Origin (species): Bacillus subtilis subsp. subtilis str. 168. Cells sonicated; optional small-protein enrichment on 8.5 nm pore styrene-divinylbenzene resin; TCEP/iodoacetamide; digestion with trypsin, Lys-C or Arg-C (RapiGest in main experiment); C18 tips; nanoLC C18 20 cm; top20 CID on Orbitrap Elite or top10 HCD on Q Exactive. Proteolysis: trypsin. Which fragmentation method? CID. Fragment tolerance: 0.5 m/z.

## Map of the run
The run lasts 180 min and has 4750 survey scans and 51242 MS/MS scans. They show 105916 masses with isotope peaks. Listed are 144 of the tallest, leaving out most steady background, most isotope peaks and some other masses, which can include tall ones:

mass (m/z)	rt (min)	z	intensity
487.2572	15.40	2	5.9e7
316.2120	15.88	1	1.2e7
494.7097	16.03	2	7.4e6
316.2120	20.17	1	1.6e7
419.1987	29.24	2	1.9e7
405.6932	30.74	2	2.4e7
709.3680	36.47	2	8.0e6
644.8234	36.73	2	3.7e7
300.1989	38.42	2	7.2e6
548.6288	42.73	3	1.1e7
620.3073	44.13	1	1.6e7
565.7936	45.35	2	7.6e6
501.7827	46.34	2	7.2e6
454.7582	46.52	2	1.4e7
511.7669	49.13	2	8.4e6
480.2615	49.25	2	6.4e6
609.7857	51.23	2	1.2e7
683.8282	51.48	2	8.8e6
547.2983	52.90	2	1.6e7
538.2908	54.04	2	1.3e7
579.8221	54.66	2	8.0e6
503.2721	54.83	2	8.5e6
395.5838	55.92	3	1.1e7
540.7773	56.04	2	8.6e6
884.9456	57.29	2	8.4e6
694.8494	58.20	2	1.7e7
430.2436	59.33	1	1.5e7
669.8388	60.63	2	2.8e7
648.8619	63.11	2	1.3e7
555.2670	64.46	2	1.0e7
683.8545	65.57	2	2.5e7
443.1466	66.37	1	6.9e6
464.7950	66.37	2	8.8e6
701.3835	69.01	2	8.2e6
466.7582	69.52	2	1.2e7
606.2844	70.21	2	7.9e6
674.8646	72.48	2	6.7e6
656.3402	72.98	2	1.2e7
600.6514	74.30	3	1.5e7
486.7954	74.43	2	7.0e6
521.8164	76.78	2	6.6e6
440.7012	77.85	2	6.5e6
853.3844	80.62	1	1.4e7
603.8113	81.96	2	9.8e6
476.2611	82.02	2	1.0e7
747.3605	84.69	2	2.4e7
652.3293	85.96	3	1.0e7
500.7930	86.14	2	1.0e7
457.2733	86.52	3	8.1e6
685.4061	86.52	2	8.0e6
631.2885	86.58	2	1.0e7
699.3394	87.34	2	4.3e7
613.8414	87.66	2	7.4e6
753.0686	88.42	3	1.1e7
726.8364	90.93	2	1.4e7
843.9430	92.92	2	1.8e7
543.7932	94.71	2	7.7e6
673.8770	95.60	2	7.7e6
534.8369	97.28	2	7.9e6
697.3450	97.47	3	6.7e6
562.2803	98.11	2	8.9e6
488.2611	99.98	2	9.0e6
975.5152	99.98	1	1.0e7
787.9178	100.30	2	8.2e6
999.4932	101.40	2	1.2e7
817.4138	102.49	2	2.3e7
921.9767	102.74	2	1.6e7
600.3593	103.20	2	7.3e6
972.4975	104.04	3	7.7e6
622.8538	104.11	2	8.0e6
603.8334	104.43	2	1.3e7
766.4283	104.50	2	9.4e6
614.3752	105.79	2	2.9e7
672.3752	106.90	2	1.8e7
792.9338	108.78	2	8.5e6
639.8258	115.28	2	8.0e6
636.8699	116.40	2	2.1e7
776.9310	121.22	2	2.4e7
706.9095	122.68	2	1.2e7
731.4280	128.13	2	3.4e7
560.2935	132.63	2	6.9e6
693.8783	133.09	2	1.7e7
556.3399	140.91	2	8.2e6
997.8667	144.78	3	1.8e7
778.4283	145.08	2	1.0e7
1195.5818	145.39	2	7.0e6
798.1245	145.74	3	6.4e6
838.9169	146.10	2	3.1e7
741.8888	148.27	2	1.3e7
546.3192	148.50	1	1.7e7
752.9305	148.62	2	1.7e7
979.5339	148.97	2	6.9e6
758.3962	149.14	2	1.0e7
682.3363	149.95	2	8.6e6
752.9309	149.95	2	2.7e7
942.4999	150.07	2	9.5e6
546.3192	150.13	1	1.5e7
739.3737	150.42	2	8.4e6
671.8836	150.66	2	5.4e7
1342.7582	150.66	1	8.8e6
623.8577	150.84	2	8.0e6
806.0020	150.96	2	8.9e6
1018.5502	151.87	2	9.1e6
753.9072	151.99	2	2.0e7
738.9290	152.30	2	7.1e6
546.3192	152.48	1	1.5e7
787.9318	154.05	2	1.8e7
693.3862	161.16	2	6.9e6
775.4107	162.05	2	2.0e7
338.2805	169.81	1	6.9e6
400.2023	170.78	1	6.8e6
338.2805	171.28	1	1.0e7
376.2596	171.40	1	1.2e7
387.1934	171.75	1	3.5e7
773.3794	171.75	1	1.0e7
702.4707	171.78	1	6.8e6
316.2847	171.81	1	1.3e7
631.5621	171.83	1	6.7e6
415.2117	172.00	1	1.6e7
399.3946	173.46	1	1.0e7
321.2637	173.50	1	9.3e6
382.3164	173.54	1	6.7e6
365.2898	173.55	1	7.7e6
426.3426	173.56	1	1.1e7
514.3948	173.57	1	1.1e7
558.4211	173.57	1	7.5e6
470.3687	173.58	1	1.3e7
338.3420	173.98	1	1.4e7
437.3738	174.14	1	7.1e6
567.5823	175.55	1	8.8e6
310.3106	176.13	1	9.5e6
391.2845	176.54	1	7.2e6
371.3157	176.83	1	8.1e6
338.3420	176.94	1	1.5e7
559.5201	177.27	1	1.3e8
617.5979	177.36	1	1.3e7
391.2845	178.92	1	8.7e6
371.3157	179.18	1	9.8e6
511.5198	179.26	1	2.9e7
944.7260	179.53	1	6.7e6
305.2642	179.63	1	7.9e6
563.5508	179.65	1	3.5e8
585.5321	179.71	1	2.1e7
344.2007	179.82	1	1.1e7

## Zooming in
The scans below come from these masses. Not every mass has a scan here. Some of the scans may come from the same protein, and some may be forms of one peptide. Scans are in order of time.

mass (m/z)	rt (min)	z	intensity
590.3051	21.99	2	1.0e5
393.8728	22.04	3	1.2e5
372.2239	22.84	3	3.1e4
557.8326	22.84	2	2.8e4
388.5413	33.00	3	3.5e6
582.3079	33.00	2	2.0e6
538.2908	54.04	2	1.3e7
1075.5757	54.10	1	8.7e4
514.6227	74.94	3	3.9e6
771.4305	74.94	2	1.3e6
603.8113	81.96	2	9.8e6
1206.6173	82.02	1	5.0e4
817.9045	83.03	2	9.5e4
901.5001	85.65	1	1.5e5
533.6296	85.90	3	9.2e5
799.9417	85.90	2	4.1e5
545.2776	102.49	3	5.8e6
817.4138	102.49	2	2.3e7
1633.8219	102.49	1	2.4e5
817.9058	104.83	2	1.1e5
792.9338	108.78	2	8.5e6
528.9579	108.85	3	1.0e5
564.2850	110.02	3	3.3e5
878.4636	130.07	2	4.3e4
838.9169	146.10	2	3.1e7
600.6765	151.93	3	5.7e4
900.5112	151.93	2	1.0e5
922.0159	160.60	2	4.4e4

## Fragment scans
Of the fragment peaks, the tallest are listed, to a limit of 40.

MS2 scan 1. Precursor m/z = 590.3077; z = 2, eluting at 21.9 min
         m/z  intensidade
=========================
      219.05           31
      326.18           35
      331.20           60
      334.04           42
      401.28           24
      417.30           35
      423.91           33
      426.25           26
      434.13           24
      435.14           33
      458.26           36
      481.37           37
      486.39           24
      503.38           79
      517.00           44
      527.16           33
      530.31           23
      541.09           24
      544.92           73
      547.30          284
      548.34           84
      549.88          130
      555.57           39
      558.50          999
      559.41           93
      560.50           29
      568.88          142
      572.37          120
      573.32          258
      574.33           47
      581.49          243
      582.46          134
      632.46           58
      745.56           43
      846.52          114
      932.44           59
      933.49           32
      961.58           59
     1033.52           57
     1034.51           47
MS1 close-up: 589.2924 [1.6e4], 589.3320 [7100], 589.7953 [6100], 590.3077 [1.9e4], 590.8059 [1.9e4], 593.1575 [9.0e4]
Assigned peaks:
mz,ion
503.38,y(4)
632.46,y(5) +E
745.56,y(6) +L
846.52,y(7) +T
423.91,y(7) 2+
961.58,y(8) +D
481.37,y(8) 2+
517.00,y(9) 2+ +A
219.05,b(2) +M[Oxidation]A
334.04,b(3) +D
435.14,b(4) +T
932.44,b(8)
1033.52,b(9) +T
486.39,y(4)-NH3
530.31,b(5)-H2O
581.49,precursor-H2O 2+
933.49,b(8) M+1
1034.51,b(9) M+1
Proposed sequence: M[Oxidation]ADTLERVTK - confident
From: Acyl carrier protein (acpA, P80643)

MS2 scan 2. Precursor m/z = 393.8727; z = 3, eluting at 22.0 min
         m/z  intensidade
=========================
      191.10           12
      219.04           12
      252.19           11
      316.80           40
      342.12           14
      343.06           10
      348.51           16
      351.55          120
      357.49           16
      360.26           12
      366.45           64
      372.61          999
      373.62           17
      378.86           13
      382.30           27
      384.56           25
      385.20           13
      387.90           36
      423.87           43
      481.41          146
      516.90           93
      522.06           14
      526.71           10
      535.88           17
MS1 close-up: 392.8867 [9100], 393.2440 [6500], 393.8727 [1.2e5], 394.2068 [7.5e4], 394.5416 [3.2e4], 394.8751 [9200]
Same neutral mass as scan 1, in a different charge state and at about the same time. Recurring here: that scan's y(7) 2+, y(8) 2+ and y(9) 2+.
Assigned peaks:
mz,ion
316.80,y(5) 2+
423.87,y(7) 2+ +TL
481.41,y(8) 2+ +D
516.90,y(9) 2+ +A
387.90,precursor-H2O 3+
Proposed sequence: M[Oxidation]ADTLERVTK - confident
From: Acyl carrier protein (acpA, P80643)

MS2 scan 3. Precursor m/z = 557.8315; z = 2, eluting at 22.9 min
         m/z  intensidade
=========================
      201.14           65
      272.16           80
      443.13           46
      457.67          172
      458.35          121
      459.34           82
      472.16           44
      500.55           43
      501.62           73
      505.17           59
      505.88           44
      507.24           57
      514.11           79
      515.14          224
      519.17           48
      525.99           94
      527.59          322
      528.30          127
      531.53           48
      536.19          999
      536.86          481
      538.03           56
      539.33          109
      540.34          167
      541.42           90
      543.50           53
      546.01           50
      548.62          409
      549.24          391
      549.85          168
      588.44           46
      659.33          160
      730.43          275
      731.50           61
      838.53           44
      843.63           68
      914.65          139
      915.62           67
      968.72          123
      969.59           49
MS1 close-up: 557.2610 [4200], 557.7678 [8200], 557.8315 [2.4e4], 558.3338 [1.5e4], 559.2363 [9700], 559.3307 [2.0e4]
Assigned peaks:
mz,ion
588.44,y(5)
659.33,y(6) +A
730.43,y(7) +A
843.63,y(8) +L
914.65,y(9) +A
457.67,y(9) 2+
507.24,y(10) 2+ +V
201.14,b(2) +TV
272.16,b(3) +A
527.59,b(6) +LAA
968.72,b(10)
548.62,precursor-H2O 2+
731.50,y(7) M+1
915.62,y(9) M+1
969.59,b(10) M+1
Proposed sequence: TVALAAERGVK - confident
From: 5-oxoprolinase subunit A (pxpA, P42963)

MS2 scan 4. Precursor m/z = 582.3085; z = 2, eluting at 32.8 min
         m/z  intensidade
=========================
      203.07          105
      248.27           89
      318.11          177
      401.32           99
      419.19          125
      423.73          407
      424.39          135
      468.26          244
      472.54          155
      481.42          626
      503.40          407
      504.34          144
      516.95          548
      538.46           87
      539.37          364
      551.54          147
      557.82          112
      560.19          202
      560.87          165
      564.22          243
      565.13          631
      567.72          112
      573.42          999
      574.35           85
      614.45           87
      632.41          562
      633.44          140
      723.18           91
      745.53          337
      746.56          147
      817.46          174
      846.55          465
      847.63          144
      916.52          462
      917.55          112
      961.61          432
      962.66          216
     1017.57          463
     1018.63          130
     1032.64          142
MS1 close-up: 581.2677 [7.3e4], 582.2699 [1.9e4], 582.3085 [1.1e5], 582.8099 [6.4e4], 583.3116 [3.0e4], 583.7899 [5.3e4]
Compared with scan 2, the neutral mass is about 15.99 Da lighter. The peaks in common include scan 2's y(7) 2+, y(8) 2+ and y(9) 2+.
Assigned peaks:
mz,ion
248.27,y(2) +TK
503.40,y(4) +RV
632.41,y(5) +E
745.53,y(6) +L
846.55,y(7) +T
423.73,y(7) 2+
961.61,y(8) +D
481.42,y(8) 2+
1032.64,y(9) +A
516.95,y(9) 2+
203.07,b(2) +MA
318.11,b(3) +D
419.19,b(4) +T
817.46,b(7) +LER
916.52,b(8) +V
1017.57,b(9) +T
614.45,y(5)-H2O
573.42,precursor-H2O 2+
504.34,y(4) M+1
633.44,y(5) M+1
746.56,y(6) M+1
847.63,y(7) M+1
917.55,b(8) M+1
962.66,y(8) M+1
1018.63,b(9) M+1
Proposed sequence: MADTLERVTK - confident
From: Acyl carrier protein (acpA, P80643)

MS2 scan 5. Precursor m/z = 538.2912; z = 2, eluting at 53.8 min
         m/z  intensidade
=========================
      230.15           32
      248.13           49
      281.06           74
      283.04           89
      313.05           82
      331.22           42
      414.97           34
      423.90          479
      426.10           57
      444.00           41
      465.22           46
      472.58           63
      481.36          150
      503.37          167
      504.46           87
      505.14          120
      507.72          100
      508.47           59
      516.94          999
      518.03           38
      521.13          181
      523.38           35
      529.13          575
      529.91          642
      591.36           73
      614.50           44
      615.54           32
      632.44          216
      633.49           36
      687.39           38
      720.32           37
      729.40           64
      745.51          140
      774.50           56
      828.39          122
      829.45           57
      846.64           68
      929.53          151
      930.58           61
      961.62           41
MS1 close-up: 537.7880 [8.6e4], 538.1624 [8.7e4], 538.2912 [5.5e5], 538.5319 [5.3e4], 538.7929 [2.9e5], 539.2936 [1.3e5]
Compared with scan 4, this peptide measures about 88.03 Da lighter. Recurring here: that scan's y(2), y(4), y(5), y(6), y(7), y(7) 2+, y(8) and y(8) 2+. Moved by the same mass: that scan's b(4) to 331.22 (b(3) here), b(7) to 729.40 (b(6) here), b(8) to 828.39 (b(7) here), b(9) to 929.53 (b(8) here).
Assigned peaks:
mz,ion
248.13,y(2) +TK
503.37,y(4) +RV
632.44,y(5) +E
745.51,y(6) +L
846.64,y(7) +T
423.90,y(7) 2+
961.62,y(8) +D
481.36,y(8) 2+
331.22,b(3) +[Carbamyl]-ADT
729.40,b(6) +LER
828.39,b(7) +V
929.53,b(8) +T
614.50,y(5)-H2O
313.05,b(3)-H2O
529.13,precursor-H2O 2+
633.49,y(5) M+1
930.58,b(8) M+1
Proposed sequence: [Carbamyl]-ADTLERVTK - fairly confident
From: Acyl carrier protein (acpA, P80643)

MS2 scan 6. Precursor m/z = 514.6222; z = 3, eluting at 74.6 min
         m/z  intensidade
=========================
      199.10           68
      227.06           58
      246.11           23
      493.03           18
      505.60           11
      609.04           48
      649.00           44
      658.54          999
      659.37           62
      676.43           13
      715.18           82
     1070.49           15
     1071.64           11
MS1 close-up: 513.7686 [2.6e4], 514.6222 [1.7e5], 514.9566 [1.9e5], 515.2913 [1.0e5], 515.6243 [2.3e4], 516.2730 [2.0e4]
Assigned peaks:
mz,ion
246.11,y(2) +VK
609.04,y(11) 2+
658.54,y(12) 2+ +V
715.18,y(13) 2+ +I
227.06,b(2) +II
649.00,b(12) 2+
199.10,a(2)
Proposed sequence: IIVDRLGVDEADVK - fairly confident
From: Acyl carrier protein (acpA, P80643)

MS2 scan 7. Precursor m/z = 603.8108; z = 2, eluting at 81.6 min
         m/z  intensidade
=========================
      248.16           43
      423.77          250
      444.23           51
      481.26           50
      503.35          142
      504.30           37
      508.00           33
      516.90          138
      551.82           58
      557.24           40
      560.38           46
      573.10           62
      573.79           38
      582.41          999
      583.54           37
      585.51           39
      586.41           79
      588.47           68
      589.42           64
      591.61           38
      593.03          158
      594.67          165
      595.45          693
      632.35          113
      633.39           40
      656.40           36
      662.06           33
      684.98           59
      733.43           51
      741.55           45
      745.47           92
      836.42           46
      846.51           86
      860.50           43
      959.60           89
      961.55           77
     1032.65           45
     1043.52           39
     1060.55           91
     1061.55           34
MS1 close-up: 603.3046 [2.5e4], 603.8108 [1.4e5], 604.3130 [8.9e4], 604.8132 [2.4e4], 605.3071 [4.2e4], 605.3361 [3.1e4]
Against scan 4, this peptide measures about 43.00 Da heavier. Recurring here: that scan's y(5), y(6), y(7), y(7) 2+, y(8), y(8) 2+, y(9) and y(9) 2+. Moved by the same mass: that scan's b(7) to 860.50, b(8) to 959.60, b(9) to 1060.55.
Assigned peaks:
mz,ion
248.16,y(2) +TK
503.35,y(4) +RV
632.35,y(5) +E
745.47,y(6) +L
846.51,y(7) +T
423.77,y(7) 2+
961.55,y(8) +D
481.26,y(8) 2+
1032.65,y(9) +A
516.90,y(9) 2+
860.50,b(7)
959.60,b(8) +V
1060.55,b(9) +T
444.23,b(4)-H2O
557.24,b(5)-H2O
1043.52,b(9)-NH3
594.67,precursor-H2O 2+
504.30,y(4) M+1
633.39,y(5) M+1
1061.55,b(9) M+1
Proposed sequence: [Carbamyl]-MADTLERVTK - fairly confident
From: Acyl carrier protein (acpA, P80643)

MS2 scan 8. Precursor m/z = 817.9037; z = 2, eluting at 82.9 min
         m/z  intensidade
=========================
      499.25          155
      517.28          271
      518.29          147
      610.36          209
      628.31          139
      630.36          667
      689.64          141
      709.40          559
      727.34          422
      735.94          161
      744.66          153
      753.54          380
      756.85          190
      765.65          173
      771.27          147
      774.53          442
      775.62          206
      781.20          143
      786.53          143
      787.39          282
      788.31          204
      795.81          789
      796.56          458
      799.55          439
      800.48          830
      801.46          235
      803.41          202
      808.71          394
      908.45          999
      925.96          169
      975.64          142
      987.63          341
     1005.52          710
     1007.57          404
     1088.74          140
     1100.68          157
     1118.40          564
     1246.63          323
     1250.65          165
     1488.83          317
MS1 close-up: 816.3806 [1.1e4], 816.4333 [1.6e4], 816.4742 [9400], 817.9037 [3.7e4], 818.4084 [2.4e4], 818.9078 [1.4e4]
Assigned peaks:
mz,ion
517.28,y(4)
630.36,y(5) +I
908.45,y(7) +N[Deamidated]Y
1007.57,y(8) +V
1250.65,y(11) +GDA
628.31,b(7)
727.34,b(8) +V
1005.52,b(10) +N[Deamidated]Y
1246.63,b(12) +IQ
1488.83,b(14) +NQ
499.25,y(4)-H2O
610.36,b(7)-H2O
709.40,b(8)-H2O
1100.68,b(11)-H2O
808.71,precursor-H2O 2+
Proposed sequence: IATVGDAVN[Deamidated]YIQNQQ - confident
From: Acyl carrier protein (acpA, P80643)

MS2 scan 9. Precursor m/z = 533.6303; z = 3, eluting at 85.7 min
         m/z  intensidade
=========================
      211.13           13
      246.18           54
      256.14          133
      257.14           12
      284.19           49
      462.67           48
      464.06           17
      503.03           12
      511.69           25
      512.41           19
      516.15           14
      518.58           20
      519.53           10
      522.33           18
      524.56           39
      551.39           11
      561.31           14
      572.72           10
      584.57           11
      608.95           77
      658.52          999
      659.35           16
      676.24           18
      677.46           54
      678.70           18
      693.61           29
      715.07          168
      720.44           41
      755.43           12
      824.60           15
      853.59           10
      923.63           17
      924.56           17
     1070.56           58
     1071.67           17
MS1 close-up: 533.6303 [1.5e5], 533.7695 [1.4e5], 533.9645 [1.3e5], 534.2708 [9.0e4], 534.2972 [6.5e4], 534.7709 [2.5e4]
Against scan 6, the neutral mass is about 57.02 Da heavier. Shared peaks include scan 6's y(2), y(11) 2+, y(12) 2+ and y(13) 2+. Moved by the same mass, divided by the ion's charge: that scan's b(2) to 284.19, b(12) 2+ to 677.46.
Assigned peaks:
mz,ion
246.18,y(2) +VK
608.95,y(11) 2+
658.52,y(12) 2+ +V
715.07,y(13) 2+ +I
284.19,b(2) +[Carbamidomethyl]-II
462.67,b(8) 2+
677.46,b(12) 2+
256.14,a(2)
Proposed sequence: [Carbamidomethyl]-IIVDRLGVDEADVK - fairly confident
From: Acyl carrier protein (acpA, P80643)

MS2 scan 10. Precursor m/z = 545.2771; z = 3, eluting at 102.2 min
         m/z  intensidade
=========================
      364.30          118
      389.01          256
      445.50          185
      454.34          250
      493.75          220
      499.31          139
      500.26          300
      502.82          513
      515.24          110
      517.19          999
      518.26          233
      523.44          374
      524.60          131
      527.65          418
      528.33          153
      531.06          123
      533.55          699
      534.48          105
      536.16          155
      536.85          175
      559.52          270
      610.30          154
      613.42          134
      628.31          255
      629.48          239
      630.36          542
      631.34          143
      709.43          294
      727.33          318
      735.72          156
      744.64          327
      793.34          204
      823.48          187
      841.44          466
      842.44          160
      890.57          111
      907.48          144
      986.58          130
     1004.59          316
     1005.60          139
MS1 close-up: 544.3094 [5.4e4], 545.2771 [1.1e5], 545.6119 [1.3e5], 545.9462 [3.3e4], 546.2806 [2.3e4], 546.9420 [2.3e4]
Compared with scan 8, the neutral mass is about 0.98 Da lighter. The peaks in common include that scan's b(7), b(8), y(4) and y(5).
Assigned peaks:
mz,ion
389.01,y(3) +NQQ
517.19,y(4) +Q
630.36,y(5) +I
793.34,y(6) +Y
907.48,y(7) +N
628.31,b(7)
727.33,b(8) +V
364.30,b(8) 2+
841.44,b(9) +N
1004.59,b(10) +Y
502.82,b(10) 2+
559.52,b(11) 2+ +I
744.64,b(14) 2+ +QNQ
610.30,b(7)-H2O
493.75,b(10)-H2O 2+
518.26,y(4) M+1
631.34,y(5) M+1
842.44,b(9) M+1
1005.60,b(10) M+1
Proposed sequence: IATVGDAVNYIQNQQ - fairly confident
From: Acyl carrier protein (acpA, P80643)

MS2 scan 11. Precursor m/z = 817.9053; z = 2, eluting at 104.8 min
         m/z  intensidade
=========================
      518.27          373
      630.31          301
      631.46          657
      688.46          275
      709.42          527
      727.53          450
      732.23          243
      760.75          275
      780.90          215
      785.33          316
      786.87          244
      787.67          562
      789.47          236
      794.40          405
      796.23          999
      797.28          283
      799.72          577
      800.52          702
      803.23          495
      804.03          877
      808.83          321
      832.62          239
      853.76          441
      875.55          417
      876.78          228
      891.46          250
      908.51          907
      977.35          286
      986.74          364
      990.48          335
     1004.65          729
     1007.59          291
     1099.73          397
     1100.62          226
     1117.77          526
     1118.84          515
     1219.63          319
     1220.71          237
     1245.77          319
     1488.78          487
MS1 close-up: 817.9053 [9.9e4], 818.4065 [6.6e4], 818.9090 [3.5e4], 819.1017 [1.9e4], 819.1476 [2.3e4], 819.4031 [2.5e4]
The same precursor as scan 8, but 22 min later. A modification may sit on another residue here, which would move the fragments between the two sites. Recurring here: scan 8's b(8), b(14), y(7) and y(8).
Assigned peaks:
mz,ion
518.27,y(4)
631.46,y(5) +I
794.40,y(6) +Y
908.51,y(7) +N
1007.59,y(8) +V
727.53,b(8)
1004.65,b(10) +NY
1117.77,b(11) +I
1245.77,b(12) +Q
1488.78,b(14) +N[Deamidated]Q
891.46,y(7)-NH3
1099.73,b(11)-H2O
808.83,precursor-H2O 2+
1100.62,b(11)-H2O M+1
Proposed sequence: IATVGDAVNYIQN[Deamidated]QQ - leaning; or IATVGDAVNYIQNQ[Deamidated]Q - doubtful
Localization is not certain.
From: Acyl carrier protein (acpA, P80643)

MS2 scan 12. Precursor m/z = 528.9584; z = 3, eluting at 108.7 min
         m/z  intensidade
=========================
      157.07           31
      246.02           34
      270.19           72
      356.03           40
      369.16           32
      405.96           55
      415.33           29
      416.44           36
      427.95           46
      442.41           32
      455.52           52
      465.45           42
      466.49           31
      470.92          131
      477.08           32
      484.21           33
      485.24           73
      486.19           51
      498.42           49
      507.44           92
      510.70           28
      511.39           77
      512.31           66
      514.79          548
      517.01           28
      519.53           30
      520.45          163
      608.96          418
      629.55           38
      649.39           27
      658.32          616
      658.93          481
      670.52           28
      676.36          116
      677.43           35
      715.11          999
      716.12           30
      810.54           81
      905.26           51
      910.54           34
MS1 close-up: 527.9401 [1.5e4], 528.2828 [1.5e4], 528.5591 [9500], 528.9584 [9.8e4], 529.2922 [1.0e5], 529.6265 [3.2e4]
Against scan 9, this peptide measures about 14.02 Da lighter. The peaks in common include scan 9's y(11) 2+, y(12) 2+ and y(13) 2+. Moved by the same mass, divided by the ion's charge: scan 9's b(2) to 270.19, b(8) 2+ to 455.52, b(12) 2+ to 670.52.
Assigned peaks:
mz,ion
676.36,y(6)
608.96,y(11) 2+
658.32,y(12) 2+ +V
715.11,y(13) 2+ +I
157.07,b(1) +[Carbamyl]-I
270.19,b(2) +I
369.16,b(3) +V
484.21,b(4) +D
810.54,b(7) +RLG
405.96,b(7) 2+
455.52,b(8) 2+ +V
670.52,b(12) 2+
415.33,y(4)-NH3
470.92,y(13)-H2O 3+
677.43,y(6) M+1
Proposed sequence: [Carbamyl]-IIVDRLGVDEADVK - fairly confident
From: Acyl carrier protein (acpA, P80643)

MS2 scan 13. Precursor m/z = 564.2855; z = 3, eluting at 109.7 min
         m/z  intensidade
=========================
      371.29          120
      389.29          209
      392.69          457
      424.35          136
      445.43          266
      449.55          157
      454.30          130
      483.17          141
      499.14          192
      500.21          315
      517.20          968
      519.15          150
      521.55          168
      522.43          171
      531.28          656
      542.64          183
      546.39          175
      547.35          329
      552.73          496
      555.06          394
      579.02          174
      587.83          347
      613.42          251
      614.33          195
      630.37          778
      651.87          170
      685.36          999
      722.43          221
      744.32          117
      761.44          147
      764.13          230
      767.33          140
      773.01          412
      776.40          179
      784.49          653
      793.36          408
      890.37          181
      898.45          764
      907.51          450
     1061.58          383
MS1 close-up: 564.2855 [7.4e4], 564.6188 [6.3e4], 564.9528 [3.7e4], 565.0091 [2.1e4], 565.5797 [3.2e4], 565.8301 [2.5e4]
Assigned peaks:
mz,ion
389.29,y(3) +NQQ
517.20,y(4) +Q
630.37,y(5) +I
793.36,y(6) +Y
907.51,y(7) +N
685.36,b(7)
784.49,b(8) +V
392.69,b(8) 2+
898.45,b(9) +N
1061.58,b(10) +Y
531.28,b(10) 2+
587.83,b(11) 2+ +I
651.87,b(12) 2+ +Q
773.01,b(14) 2+ +NQ
776.40,y(6)-NH3
890.37,y(7)-NH3
424.35,b(4)-H2O
522.43,b(10)-H2O 2+
579.02,b(11)-H2O 2+
764.13,b(14)-H2O 2+
Proposed sequence: [Carbamidomethyl]-IATVGDAVNYIQNQQ - tentative; or IATVGD[Carbamidomethyl]AVNYIQNQQ - doubtful
Localization is not certain.
From: Acyl carrier protein (acpA, P80643), if the peptide is right

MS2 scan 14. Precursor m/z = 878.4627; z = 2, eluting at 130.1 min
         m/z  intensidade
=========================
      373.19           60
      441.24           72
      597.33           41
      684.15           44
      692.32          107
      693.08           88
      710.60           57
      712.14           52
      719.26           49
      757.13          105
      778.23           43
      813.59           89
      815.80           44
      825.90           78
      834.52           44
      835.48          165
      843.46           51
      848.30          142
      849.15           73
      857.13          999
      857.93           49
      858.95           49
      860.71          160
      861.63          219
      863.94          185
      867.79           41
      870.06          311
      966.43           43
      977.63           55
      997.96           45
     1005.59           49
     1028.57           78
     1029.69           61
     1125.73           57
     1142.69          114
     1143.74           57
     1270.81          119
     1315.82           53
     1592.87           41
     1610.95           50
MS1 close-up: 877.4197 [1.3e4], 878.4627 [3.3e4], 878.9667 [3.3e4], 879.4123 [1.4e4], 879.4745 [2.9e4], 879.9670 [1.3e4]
Assigned peaks:
mz,ion
441.24,y(3) +FFK
710.60,y(5) +LR
857.13,y(6) +F
1142.69,y(9) +NGN
1270.81,y(10) +Q
757.13,y(12) 2+ +EI
813.59,y(13) 2+ +I
373.19,b(3) +[Carbamyl]-SIE
1315.82,b(11)
1125.73,y(9)-NH3
1592.87,b(13)-NH3
692.32,y(5)-H2O or y(11) 2+
857.93,y(6) M+1
1143.74,y(9) M+1
Proposed sequence: [Carbamyl]-SIEIQNGNFLRFFK - fairly confident
From: Purine biosynthesis transcriptional repressor PurR (purR, P37551)

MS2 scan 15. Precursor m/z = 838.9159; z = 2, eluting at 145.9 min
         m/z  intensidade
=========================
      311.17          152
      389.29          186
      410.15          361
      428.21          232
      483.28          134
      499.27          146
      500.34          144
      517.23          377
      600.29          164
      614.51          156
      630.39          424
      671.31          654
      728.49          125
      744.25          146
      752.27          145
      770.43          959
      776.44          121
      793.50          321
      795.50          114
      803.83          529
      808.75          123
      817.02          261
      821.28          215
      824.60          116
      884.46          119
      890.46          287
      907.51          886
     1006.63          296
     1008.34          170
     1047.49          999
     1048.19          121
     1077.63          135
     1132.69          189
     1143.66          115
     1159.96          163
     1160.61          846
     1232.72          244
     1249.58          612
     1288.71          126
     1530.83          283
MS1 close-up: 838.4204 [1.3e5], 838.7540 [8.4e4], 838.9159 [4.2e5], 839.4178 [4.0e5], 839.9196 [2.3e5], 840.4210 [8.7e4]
Compared with scan 10, this peptide measures about 43.01 Da heavier. Recurring here: scan 10's y(3), y(4), y(5), y(6) and y(7). Shifted by that mass: scan 10's b(7) to 671.31, b(8) to 770.43, b(9) to 884.46, b(10) to 1047.49.
Assigned peaks:
mz,ion
389.29,y(3) +NQQ
517.23,y(4) +Q
630.39,y(5) +I
793.50,y(6) +Y
907.51,y(7) +N
1006.63,y(8) +V
1077.63,y(9) +A
1249.58,y(11) +GD
428.21,b(4)
600.29,b(6) +GD
671.31,b(7) +A
770.43,b(8) +V
884.46,b(9) +N
1047.49,b(10) +Y
1160.61,b(11) +I
1288.71,b(12) +Q
1530.83,b(14) +NQ
499.27,y(4)-H2O
776.44,y(6)-NH3
890.46,y(7)-NH3
311.17,b(3)-H2O
410.15,b(4)-H2O
1143.66,b(11)-NH3
Proposed sequence: [Carbamyl]-IATVGDAVNYIQNQQ - leaning
From: Acyl carrier protein (acpA, P80643), if the peptide is right

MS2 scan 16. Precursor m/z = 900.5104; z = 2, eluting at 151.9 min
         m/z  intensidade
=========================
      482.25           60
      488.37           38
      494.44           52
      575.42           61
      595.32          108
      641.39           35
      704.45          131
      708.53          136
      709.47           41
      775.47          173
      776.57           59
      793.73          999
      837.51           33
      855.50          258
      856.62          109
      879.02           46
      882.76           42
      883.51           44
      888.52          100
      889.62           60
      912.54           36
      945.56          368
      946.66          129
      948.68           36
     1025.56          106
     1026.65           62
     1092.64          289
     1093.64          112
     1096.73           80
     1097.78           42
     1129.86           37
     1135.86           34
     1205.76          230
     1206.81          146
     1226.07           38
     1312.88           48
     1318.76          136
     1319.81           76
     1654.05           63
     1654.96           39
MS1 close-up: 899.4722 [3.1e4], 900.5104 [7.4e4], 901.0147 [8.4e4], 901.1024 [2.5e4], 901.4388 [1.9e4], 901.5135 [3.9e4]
Assigned peaks:
mz,ion
488.37,y(4)
575.42,y(5) +S
704.45,y(6) +E
775.47,y(7) +A
888.52,y(8) +L
945.56,y(9) +G
1092.64,y(10) +F
1205.76,y(11) +L
1318.76,y(12) +I
793.73,y(15) 2+ +PGL
482.25,b(5)
595.32,b(6) +I
708.53,b(7) +L
855.50,b(8) +F
912.54,b(9) +G
1025.56,b(10) +L
1096.73,b(11) +A
1312.88,b(13) +ES
1654.05,b(16) +ELV
837.51,b(8)-H2O
709.47,b(7) M+1
776.57,y(7) M+1
856.62,b(8) M+1
889.62,y(8) M+1
946.66,y(9) M+1
1026.65,b(10) M+1
1093.64,y(10) M+1
1097.78,b(11) M+1
1206.81,y(11) M+1
1319.81,y(12) M+1
1654.96,b(16) M+1
Proposed sequence: VDPGLILFGLAESELVK - confident
From: 5-oxoprolinase subunit A (pxpA, P42963)

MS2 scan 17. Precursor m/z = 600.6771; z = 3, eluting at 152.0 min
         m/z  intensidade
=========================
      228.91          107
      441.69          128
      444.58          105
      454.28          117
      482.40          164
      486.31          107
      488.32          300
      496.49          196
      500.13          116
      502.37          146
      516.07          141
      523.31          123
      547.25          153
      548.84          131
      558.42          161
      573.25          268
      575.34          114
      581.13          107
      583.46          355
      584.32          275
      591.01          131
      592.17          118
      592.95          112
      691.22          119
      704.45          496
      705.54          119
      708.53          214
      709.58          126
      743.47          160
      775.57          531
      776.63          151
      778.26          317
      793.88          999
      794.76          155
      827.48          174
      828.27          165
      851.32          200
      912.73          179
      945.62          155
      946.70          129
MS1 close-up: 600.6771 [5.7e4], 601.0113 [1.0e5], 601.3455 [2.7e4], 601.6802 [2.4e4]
Same neutral mass as scan 16, in a different charge state and at about the same time. Shared peaks include that scan's b(7), b(9), y(4), y(5), y(6), y(7), y(9) and y(15) 2+.
Assigned peaks:
mz,ion
488.32,y(4)
575.34,y(5) +S
704.45,y(6) +E
775.57,y(7) +A
945.62,y(9) +GL
793.88,y(15) 2+
851.32,y(16) 2+ +D
482.40,b(5)
708.53,b(7) +IL
912.73,b(9) +FG
548.84,b(11) 2+ +LA
778.26,b(15) 2+
827.48,b(16) 2+ +V
558.42,y(5)-NH3
705.54,y(6) M+1
709.58,b(7) M+1
776.63,y(7) M+1
Proposed sequence: VDPGLILFGLAESELVK - confident
From: 5-oxoprolinase subunit A (pxpA, P42963)

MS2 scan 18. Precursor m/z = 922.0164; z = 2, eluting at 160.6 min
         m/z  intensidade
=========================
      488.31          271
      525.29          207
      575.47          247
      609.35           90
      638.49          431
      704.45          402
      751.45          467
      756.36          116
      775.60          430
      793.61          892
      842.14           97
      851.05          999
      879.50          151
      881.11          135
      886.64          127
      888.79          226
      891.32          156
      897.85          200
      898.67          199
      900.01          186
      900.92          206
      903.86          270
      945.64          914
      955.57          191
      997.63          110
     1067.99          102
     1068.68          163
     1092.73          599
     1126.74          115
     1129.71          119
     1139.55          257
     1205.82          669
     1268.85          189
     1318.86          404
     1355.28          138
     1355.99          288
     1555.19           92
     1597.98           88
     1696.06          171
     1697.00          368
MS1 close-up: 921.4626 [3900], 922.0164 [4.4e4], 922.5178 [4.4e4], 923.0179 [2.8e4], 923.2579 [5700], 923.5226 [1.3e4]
Relative to scan 17, the neutral mass is about 43.01 Da heavier. Shared peaks include that scan's y(4), y(5), y(6), y(7), y(9), y(15) 2+ and y(16) 2+. Moved by the same mass: scan 17's b(5) to 525.29, b(7) to 751.45, b(9) to 955.57.
Assigned peaks:
mz,ion
488.31,y(4)
575.47,y(5) +S
704.45,y(6) +E
775.60,y(7) +A
888.79,y(8) +L
945.64,y(9) +G
1092.73,y(10) +F
1205.82,y(11) +L
1318.86,y(12) +I
793.61,y(15) 2+ +PGL
851.05,y(16) 2+ +D
525.29,b(5)
638.49,b(6) +I
751.45,b(7) +L
955.57,b(9) +FG
1068.68,b(10) +L
1139.55,b(11) +A
1268.85,b(12) +E
1355.99,b(13) +S
1597.98,b(15) +EL
1697.00,b(16) +V
842.14,y(16)-H2O 2+
Proposed sequence: [Carbamyl]-VDPGLILFGLAESELVK - fairly confident
From: 5-oxoprolinase subunit A (pxpA, P42963)

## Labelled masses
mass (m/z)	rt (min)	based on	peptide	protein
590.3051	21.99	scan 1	M[Oxidation]ADTLERVTK	acpA
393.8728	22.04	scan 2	M[Oxidation]ADTLERVTK	acpA
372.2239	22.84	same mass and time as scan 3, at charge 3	TVALAAERGVK	pxpA
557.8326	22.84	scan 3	TVALAAERGVK	pxpA
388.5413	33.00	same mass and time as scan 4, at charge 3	MADTLERVTK	acpA
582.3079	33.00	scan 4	MADTLERVTK	acpA
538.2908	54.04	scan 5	[Carbamyl]-ADTLERVTK	acpA
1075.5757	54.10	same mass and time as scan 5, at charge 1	[Carbamyl]-ADTLERVTK	acpA
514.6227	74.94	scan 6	IIVDRLGVDEADVK	acpA
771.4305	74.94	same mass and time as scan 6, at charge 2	IIVDRLGVDEADVK	acpA
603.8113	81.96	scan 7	[Carbamyl]-MADTLERVTK	acpA
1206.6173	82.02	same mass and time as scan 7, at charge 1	[Carbamyl]-MADTLERVTK	acpA
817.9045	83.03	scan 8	IATVGDAVN[Deamidated]YIQNQQ	acpA
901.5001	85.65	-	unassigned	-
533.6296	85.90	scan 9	[Carbamidomethyl]-IIVDRLGVDEADVK	acpA
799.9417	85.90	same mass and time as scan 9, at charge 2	[Carbamidomethyl]-IIVDRLGVDEADVK	acpA
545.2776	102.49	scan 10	IATVGDAVNYIQNQQ	acpA
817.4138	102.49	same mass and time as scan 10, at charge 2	IATVGDAVNYIQNQQ	acpA
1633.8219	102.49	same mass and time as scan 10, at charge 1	IATVGDAVNYIQNQQ	acpA
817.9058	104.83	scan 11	IATVGDAVNYIQN[Deamidated]QQ (site uncertain)	acpA
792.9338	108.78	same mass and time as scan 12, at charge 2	[Carbamyl]-IIVDRLGVDEADVK	acpA
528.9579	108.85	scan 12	[Carbamyl]-IIVDRLGVDEADVK	acpA
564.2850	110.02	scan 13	[Carbamidomethyl]-IATVGDAVNYIQNQQ (only a guess)	acpA, if the peptide is right
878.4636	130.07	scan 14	[Carbamyl]-SIEIQNGNFLRFFK	purR
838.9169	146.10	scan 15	[Carbamyl]-IATVGDAVNYIQNQQ (uncertain)	acpA, if the peptide is right
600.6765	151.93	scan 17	VDPGLILFGLAESELVK	pxpA
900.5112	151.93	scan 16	VDPGLILFGLAESELVK	pxpA
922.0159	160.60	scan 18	[Carbamyl]-VDPGLILFGLAESELVK	pxpA

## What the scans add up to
- Scans 1, 2, 4, 5, 6, 7, 8, 9, 10, 11 and 12: 4 peptides of Acyl carrier protein (acpA, P80643). These scans cover residues 1-24 and 63-77 of its 77 residues. Scans 13 and 15 may belong here too.
- Scans 3, 16, 17 and 18: 2 peptides of 5-oxoprolinase subunit A (pxpA, P42963). These scans cover residues 49-59 and 136-152 of its 257 residues.